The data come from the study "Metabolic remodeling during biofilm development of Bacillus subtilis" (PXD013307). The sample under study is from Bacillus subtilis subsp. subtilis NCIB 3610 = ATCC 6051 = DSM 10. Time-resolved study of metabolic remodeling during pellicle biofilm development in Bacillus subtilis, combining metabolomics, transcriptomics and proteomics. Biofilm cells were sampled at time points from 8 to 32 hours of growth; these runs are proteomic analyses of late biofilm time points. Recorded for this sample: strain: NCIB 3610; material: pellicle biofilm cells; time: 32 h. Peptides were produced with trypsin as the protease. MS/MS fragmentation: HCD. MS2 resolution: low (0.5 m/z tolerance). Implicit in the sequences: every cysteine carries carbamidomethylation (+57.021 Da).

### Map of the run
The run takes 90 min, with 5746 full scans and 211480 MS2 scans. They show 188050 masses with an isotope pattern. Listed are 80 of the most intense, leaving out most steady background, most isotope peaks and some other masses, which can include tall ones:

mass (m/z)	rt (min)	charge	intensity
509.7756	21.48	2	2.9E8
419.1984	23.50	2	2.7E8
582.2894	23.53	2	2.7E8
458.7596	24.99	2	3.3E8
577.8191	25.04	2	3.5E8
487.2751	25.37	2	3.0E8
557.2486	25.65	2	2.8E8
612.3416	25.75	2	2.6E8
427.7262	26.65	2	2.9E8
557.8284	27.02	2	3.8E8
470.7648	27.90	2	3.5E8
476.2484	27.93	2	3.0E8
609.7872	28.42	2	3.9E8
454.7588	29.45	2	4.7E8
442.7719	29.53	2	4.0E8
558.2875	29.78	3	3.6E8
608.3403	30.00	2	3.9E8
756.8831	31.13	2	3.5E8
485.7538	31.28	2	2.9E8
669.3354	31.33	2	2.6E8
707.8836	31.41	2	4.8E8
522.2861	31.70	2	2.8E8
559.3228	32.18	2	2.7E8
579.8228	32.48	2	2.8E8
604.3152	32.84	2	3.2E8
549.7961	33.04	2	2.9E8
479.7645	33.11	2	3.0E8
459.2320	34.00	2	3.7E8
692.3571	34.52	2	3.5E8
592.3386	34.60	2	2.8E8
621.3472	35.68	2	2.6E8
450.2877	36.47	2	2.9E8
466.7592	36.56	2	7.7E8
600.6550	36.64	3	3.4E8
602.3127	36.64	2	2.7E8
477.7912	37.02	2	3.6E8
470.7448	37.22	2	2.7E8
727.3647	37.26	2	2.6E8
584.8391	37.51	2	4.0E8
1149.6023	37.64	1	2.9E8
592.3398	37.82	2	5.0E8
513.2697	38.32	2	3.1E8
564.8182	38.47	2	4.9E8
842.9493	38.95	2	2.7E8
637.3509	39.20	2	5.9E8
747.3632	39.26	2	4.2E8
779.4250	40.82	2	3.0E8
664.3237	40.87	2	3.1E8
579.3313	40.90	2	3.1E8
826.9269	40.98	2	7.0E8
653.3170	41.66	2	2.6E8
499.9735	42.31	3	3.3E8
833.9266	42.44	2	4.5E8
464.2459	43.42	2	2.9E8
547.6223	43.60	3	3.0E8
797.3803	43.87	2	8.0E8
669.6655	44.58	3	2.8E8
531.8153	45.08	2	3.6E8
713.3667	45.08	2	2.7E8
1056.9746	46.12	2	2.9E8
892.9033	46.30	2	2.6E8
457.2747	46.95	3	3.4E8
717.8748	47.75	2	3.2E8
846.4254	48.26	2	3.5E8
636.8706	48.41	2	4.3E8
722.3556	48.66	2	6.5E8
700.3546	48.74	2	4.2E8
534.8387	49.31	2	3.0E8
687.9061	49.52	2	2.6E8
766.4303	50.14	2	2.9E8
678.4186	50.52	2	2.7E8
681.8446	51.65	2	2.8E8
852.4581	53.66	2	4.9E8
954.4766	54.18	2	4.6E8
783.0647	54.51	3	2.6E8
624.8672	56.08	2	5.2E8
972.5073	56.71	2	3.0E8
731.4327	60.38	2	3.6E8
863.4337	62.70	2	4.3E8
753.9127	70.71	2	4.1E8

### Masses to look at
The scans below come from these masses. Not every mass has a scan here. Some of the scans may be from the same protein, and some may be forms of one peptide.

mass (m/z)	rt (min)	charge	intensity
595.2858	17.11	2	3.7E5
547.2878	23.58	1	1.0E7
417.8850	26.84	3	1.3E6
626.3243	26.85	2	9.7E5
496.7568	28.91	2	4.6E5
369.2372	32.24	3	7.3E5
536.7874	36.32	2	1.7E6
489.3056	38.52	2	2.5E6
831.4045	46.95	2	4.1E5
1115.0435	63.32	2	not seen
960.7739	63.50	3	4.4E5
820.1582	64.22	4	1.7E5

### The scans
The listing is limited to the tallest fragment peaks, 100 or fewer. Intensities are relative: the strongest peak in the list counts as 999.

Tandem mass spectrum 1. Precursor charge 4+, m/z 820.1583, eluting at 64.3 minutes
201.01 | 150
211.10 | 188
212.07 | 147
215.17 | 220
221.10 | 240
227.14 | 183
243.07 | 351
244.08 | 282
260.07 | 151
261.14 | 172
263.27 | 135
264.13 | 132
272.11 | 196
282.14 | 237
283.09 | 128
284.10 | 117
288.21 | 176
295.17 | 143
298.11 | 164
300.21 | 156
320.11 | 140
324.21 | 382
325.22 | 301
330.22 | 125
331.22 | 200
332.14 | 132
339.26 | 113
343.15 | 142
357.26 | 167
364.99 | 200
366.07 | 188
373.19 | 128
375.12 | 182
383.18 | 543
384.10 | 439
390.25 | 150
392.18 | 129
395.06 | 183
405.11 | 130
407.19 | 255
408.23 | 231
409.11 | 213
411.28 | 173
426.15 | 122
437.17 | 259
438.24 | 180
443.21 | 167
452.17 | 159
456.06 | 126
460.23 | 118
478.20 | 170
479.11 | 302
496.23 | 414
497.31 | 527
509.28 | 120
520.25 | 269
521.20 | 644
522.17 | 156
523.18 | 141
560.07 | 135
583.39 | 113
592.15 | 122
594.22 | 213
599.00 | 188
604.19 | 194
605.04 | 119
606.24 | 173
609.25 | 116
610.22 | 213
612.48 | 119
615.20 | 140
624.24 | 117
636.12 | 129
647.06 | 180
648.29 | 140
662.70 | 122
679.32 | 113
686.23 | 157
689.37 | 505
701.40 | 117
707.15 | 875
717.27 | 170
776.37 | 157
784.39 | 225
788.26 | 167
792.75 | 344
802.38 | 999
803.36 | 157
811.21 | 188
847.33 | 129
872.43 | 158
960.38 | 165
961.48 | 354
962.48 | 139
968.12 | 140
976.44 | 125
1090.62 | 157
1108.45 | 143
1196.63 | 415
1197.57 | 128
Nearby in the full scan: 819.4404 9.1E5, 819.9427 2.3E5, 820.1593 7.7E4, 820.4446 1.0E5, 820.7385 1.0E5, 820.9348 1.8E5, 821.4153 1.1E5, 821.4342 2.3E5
Best candidate: no peptide assigned

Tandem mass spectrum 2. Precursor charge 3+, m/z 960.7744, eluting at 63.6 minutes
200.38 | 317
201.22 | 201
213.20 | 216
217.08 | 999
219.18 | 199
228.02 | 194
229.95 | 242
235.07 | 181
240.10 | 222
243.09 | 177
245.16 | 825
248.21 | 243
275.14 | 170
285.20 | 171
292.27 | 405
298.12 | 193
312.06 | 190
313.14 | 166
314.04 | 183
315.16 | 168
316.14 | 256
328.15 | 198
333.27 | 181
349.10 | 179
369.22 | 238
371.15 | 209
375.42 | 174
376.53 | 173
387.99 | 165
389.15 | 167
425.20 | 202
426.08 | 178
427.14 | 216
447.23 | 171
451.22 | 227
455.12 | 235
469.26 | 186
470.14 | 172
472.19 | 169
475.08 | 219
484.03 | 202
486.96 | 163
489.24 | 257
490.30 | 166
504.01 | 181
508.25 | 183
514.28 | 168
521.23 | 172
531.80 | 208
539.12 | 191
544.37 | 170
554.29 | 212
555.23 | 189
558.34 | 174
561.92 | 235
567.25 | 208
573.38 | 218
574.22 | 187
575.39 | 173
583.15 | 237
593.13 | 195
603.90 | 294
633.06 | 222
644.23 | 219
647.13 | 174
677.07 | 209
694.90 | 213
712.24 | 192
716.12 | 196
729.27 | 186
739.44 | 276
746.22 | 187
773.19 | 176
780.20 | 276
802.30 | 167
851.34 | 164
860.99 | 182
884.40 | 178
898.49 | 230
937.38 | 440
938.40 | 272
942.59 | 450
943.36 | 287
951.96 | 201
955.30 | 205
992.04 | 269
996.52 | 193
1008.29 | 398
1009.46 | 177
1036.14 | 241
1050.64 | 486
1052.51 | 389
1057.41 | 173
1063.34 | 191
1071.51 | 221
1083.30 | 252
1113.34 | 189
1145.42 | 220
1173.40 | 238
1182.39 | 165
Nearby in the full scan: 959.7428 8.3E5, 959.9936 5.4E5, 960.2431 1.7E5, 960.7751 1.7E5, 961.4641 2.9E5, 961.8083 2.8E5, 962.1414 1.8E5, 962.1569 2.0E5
Best candidate: MIYQGFASVYDELMSHAPYDQWTK (0.99)
Peaks accounted for:
- a2, 217.08
- b2, 245.16
- y2, 248.21
- b5, 593.13
- y14++, 860.99
- b8, 898.49
- y7, 937.38
- y7 13C, 938.40
- y15++, 942.59
- y16++, 992.04
- y8, 1008.29
- y8 13C, 1009.46
- y9, 1145.42

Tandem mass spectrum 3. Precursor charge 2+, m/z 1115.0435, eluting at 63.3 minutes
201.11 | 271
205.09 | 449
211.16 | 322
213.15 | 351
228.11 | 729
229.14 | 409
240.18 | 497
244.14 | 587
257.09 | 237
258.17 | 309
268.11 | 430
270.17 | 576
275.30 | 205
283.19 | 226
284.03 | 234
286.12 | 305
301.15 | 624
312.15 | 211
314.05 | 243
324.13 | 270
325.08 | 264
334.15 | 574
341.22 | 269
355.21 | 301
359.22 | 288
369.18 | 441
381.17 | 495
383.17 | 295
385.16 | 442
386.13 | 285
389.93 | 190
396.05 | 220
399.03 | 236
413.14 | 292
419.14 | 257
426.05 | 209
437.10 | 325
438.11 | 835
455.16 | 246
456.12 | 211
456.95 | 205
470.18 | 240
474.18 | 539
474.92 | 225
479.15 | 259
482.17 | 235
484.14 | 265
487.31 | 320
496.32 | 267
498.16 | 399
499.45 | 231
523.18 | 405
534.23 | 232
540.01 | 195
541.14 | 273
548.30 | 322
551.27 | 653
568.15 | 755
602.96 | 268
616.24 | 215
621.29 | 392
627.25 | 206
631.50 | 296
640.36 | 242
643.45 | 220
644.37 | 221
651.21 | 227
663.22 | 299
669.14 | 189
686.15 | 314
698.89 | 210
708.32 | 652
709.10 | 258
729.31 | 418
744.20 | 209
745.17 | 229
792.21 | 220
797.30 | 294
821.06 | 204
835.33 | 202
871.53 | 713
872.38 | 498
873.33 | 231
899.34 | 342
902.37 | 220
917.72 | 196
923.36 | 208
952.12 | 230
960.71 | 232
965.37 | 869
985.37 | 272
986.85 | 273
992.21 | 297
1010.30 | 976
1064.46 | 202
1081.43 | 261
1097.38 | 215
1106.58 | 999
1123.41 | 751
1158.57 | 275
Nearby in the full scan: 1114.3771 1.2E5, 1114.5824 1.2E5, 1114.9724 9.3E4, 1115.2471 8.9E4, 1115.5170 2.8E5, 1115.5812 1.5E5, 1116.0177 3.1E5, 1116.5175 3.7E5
Best candidate: GFEVTGIDLSEEMLSFAQQK (0.90)
Peaks accounted for:
- b2, 205.09
- y2-H2O, 257.09
- y2, 275.30
- b3, 334.15
- y3-H2O, 385.16
- y4, 474.18
- b5, 534.23
- y5, 621.29
- y6, 708.32
- y9-NH3, 1064.46
- y9, 1081.43

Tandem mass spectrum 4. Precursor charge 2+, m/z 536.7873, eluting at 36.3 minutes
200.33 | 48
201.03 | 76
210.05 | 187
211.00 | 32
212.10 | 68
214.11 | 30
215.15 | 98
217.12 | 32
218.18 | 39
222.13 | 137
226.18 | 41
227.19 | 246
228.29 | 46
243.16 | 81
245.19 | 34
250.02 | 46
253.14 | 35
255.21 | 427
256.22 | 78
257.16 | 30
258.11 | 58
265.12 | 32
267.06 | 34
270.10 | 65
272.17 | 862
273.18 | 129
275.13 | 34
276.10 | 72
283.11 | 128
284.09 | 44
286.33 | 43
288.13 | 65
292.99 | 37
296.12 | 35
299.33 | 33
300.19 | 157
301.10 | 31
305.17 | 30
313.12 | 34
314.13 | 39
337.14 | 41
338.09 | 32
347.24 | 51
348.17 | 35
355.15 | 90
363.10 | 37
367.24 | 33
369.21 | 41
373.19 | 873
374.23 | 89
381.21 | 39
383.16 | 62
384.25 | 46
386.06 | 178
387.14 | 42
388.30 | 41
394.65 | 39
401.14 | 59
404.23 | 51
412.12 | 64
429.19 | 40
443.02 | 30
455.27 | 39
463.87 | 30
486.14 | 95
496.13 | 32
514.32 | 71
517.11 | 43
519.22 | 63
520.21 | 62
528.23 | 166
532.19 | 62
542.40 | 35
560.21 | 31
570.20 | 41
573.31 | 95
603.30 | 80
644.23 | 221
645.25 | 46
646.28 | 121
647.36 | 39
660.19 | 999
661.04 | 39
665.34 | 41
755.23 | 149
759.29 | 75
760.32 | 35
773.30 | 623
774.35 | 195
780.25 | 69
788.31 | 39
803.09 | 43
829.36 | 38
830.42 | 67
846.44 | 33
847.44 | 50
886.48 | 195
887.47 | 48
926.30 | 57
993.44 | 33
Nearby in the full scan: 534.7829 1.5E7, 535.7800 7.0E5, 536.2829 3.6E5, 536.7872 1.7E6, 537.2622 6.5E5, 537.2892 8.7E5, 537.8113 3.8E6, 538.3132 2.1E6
Best candidate: WIEASLPEK (0.99)
Peaks accounted for:
- y2-H2O, 258.11
- a2, 272.17
- y2, 276.10
- b2-NH3, 283.11
- b2, 300.19
- y3-H2O, 355.15
- y3, 373.19
- y3 13C, 374.23
- b3, 429.19
- y4, 486.14
- y5, 573.31
- y6, 644.23
- y6 13C, 645.25
- y7, 773.30
- y7 13C, 774.35
- y8, 886.48
- y8 13C, 887.47

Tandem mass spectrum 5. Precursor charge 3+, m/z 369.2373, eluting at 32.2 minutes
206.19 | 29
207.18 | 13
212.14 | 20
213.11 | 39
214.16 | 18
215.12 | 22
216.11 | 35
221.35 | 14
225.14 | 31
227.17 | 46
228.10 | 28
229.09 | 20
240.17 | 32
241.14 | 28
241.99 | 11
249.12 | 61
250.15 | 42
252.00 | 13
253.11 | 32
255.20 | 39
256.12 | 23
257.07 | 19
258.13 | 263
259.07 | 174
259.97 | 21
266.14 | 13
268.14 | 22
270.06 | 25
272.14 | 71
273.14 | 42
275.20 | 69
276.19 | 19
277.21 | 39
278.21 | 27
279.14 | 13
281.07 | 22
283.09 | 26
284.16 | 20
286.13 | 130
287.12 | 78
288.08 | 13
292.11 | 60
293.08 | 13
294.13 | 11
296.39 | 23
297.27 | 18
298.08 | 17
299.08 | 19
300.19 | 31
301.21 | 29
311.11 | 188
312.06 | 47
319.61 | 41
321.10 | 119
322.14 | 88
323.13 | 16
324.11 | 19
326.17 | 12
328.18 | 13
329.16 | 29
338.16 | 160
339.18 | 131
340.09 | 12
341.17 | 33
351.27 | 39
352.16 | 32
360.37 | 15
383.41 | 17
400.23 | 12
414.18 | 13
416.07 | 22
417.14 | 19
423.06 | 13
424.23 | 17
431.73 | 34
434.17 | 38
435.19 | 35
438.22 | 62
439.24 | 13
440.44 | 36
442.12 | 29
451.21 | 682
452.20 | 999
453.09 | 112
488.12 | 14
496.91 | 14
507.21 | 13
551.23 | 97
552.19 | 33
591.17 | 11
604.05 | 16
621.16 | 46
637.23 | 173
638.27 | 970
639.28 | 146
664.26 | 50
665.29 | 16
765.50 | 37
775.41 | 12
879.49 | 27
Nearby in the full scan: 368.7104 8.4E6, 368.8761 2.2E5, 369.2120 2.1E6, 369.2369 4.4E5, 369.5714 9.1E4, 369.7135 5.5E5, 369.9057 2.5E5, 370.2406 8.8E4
Best candidate: LINTILYKK (0.90)
Peaks accounted for:
- b2, 227.17
- y2-NH3, 258.13
- y2, 275.20
- b3, 341.17
- y3, 438.22
- y3 13C, 439.24
- y4, 551.23
- y4 13C, 552.19
- y6, 765.50
- y7, 879.49

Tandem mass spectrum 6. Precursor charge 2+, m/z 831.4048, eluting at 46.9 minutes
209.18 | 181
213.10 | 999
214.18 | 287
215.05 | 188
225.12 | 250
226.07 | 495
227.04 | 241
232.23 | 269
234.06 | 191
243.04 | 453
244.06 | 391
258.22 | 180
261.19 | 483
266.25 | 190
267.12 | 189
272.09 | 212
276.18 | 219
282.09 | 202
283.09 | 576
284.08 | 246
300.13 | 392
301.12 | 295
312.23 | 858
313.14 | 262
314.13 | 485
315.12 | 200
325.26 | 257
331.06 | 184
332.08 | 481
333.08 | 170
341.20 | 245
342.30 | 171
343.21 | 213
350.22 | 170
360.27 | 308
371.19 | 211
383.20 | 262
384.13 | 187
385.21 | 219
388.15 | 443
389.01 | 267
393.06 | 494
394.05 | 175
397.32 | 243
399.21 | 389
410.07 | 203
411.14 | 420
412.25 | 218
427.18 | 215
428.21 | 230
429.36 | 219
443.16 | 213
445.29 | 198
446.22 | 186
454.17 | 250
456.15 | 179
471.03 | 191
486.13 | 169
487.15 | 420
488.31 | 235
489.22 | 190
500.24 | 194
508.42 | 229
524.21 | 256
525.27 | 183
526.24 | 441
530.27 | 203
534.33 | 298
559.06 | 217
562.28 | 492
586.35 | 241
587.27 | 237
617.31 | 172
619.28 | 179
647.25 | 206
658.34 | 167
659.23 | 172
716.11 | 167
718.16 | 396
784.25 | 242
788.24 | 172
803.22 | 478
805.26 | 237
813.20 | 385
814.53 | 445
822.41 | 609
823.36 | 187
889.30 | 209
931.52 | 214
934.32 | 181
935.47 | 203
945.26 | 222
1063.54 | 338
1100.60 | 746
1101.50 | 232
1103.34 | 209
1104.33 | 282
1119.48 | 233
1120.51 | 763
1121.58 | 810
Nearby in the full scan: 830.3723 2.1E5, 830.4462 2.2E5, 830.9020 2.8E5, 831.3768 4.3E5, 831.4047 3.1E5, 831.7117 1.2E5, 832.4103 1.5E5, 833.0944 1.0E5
Best candidate: unknown

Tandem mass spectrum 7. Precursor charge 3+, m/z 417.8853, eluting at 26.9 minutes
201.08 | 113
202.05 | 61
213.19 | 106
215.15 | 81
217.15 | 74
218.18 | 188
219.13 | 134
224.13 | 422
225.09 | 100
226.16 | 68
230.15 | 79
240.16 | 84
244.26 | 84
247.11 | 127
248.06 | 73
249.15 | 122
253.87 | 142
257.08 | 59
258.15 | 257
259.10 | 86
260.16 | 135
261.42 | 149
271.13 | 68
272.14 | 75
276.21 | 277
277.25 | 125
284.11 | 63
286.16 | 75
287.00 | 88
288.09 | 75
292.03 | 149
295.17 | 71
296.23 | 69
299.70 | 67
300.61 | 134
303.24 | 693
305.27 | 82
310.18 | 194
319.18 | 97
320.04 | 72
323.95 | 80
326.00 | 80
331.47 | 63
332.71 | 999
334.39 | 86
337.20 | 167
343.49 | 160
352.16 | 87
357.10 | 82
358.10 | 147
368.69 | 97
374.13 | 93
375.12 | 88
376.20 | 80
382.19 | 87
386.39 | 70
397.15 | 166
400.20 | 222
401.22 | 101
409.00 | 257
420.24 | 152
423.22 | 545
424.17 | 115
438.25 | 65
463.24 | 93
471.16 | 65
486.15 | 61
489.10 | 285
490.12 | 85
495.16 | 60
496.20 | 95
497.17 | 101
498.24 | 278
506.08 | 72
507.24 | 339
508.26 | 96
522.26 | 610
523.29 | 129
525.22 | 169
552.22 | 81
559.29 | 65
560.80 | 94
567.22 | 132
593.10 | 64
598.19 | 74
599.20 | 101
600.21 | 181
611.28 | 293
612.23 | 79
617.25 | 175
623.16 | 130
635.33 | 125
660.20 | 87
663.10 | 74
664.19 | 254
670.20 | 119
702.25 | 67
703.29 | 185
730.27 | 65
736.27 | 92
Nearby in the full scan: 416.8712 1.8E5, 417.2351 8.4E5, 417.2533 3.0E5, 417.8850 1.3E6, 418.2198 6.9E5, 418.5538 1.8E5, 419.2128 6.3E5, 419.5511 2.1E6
Best candidate: MKNDQIVFEK (0.99)
Peaks accounted for:
- y2-H2O, 258.15
- b2, 260.16
- y2, 276.21
- b3, 374.13
- y6++, 382.19
- y3, 423.22
- y3 13C, 424.17
- b4-H2O, 471.16
- b4 or b8++, 489.10
- y4, 522.26
- y4 13C, 523.29
- y9++, 560.80
- b5, 617.25
- y5, 635.33
- b6, 730.27

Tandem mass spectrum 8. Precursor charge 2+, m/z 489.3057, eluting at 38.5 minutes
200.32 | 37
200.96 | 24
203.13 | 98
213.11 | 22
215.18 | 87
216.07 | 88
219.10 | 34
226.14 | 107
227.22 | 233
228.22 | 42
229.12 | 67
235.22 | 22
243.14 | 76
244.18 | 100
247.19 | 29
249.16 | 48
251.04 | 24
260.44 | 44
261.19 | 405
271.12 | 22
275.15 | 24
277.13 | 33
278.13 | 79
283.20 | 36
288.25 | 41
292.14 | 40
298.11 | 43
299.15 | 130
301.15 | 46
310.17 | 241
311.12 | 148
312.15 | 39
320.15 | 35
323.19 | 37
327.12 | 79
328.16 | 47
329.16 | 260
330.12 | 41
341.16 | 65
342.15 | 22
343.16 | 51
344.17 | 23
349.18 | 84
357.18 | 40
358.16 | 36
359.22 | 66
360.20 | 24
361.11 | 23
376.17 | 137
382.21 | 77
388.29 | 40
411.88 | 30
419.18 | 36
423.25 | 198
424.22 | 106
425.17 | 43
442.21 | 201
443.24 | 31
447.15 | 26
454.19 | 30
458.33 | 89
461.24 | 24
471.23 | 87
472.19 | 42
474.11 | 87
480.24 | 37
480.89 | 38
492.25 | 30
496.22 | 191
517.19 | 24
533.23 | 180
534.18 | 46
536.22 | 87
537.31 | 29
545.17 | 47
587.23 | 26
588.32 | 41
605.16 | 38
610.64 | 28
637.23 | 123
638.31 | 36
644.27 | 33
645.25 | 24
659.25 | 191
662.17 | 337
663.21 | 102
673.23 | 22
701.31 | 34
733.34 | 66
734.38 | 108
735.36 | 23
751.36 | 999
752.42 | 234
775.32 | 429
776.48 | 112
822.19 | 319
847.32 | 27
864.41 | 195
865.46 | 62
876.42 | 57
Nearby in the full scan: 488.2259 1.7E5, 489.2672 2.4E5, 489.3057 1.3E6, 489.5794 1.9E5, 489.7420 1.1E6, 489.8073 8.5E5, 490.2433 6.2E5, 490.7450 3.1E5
Against scan 5, this peptide measures about 128.09 Da lighter. Recurring here: that scan's b2 and b3. Moved by the same mass: that scan's y3 to 310.17 (y2 here), y4 to 423.25 (y3 here), y6 to 637.23 (y5 here), y7 to 751.36 (y6 here).
Best candidate: LINTILYK (0.99)
Peaks accounted for:
- b2, 227.22
- y2-H2O, 292.14
- y2, 310.17
- b3-H2O, 323.19
- b3, 341.16
- y6++, 376.17
- y3, 423.25
- b4, 442.21
- b4 13C, 443.24
- y4, 536.22
- y5, 637.23
- y5 13C, 638.31
- y6-H2O, 733.34
- y6-NH3, 734.38
- y6-NH3 13C, 735.36
- y6, 751.36
- y6 13C, 752.42
- y7, 864.41
- y7 13C, 865.46

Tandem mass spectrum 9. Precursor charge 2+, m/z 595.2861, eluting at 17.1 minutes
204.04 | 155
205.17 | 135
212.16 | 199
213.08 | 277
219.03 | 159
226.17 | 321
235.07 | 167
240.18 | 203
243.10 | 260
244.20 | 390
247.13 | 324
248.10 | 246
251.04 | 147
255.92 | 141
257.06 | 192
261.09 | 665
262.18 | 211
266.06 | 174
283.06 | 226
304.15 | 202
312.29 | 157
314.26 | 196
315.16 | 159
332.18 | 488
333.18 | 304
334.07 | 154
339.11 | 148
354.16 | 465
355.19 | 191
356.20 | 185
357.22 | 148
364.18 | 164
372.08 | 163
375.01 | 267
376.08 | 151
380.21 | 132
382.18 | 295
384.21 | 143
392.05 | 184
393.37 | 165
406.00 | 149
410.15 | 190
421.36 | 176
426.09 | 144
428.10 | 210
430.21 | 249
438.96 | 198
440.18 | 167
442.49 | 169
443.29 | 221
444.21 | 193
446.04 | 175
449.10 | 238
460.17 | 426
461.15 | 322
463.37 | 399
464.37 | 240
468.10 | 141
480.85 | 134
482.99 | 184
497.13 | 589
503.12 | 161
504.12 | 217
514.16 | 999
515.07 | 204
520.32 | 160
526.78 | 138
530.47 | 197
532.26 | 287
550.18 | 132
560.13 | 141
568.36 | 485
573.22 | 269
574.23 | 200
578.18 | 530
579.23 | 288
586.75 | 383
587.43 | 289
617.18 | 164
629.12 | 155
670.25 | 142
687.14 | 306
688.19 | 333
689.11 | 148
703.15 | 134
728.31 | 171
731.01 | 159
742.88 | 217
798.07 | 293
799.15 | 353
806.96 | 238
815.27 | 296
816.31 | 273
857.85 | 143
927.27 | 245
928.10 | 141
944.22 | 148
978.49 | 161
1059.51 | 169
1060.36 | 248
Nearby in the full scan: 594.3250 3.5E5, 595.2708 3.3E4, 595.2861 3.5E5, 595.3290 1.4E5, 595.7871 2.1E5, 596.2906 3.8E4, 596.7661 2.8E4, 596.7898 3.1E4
Best candidate: MDQQNIQANK (0.99)
Peaks accounted for:
- a2, 219.03
- y2-H2O, 243.10
- b2, 247.13
- y2, 261.09
- y3, 332.18
- b3, 375.01
- y4, 460.17
- b4, 503.12
- y5, 573.22
- b5, 617.18
- y6, 687.14
- y7, 815.27

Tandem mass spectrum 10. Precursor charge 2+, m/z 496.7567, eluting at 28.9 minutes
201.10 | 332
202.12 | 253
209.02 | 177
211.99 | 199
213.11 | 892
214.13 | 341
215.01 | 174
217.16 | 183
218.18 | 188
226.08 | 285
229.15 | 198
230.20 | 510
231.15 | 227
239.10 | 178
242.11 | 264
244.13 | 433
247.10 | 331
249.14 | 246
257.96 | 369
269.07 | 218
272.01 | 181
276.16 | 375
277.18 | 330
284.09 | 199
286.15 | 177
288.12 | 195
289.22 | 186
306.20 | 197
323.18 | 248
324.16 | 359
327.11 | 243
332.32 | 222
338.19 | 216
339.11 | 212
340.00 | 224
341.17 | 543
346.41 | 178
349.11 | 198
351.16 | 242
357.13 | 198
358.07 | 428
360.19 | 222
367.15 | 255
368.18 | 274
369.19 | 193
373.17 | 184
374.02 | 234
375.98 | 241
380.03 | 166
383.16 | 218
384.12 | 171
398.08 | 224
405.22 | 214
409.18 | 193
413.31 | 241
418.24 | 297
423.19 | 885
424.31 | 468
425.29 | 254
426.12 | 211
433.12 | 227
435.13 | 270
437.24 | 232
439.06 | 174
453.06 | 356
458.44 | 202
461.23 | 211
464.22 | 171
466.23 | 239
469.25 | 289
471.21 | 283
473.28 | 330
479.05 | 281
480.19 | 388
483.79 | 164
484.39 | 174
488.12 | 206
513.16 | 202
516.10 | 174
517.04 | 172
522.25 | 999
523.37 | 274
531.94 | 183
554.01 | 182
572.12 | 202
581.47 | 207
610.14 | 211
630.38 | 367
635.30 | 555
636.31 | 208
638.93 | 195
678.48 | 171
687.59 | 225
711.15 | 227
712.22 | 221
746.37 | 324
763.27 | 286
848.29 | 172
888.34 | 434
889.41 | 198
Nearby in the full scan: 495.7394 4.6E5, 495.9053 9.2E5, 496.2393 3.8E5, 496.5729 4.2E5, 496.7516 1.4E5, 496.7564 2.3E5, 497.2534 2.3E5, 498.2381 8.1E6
Against scan 7, this peptide measures about 259.14 Da lighter. Shared peaks include that scan's y2, y3, y4 and y5. Moved by the same mass: scan 7's b5 to 358.07 (b3 here), b6 to 471.21 (b4 here).
Best candidate: NDQIVFEK (0.95)
Peaks accounted for:
- b2-H2O, 211.99
- y2, 276.16
- b3-H2O, 340.00
- b3, 358.07
- y3-H2O, 405.22
- y3, 423.19
- b4, 471.21
- y4, 522.25
- y4 13C, 523.37
- y5, 635.30
- y5 13C, 636.31

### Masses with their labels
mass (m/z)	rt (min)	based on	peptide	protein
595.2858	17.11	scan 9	MDQQNIQANK	ybfF
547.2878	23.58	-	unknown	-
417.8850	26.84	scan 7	MKNDQIVFEK	ybfF
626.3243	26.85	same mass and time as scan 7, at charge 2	MKNDQIVFEK	ybfF
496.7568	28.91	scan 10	NDQIVFEK	ybfF
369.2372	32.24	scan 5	LINTILYKK	ybfF
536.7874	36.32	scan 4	WIEASLPEK	yqeM
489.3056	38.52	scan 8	LINTILYK	ybfF
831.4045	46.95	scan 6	unknown	-
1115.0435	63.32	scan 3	GFEVTGIDLSEEMLSFAQQK	yqeM
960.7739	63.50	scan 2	MIYQGFASVYDELMSHAPYDQWTK	yqeM
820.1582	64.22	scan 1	unknown	-

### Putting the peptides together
- Scans 2, 3 and 4: 3 peptides of Putative methyltransferase YqeM (yqeM, P54458). These scans cover residues 1-33 and 54-73 of its 247 residues.
- Scans 5, 7, 8, 9 and 10: 5 peptides of Uncharacterized protein YbfF (ybfF, O31446). These scans cover residues 1-10, 135-143 and 146-155 of its 303 residues.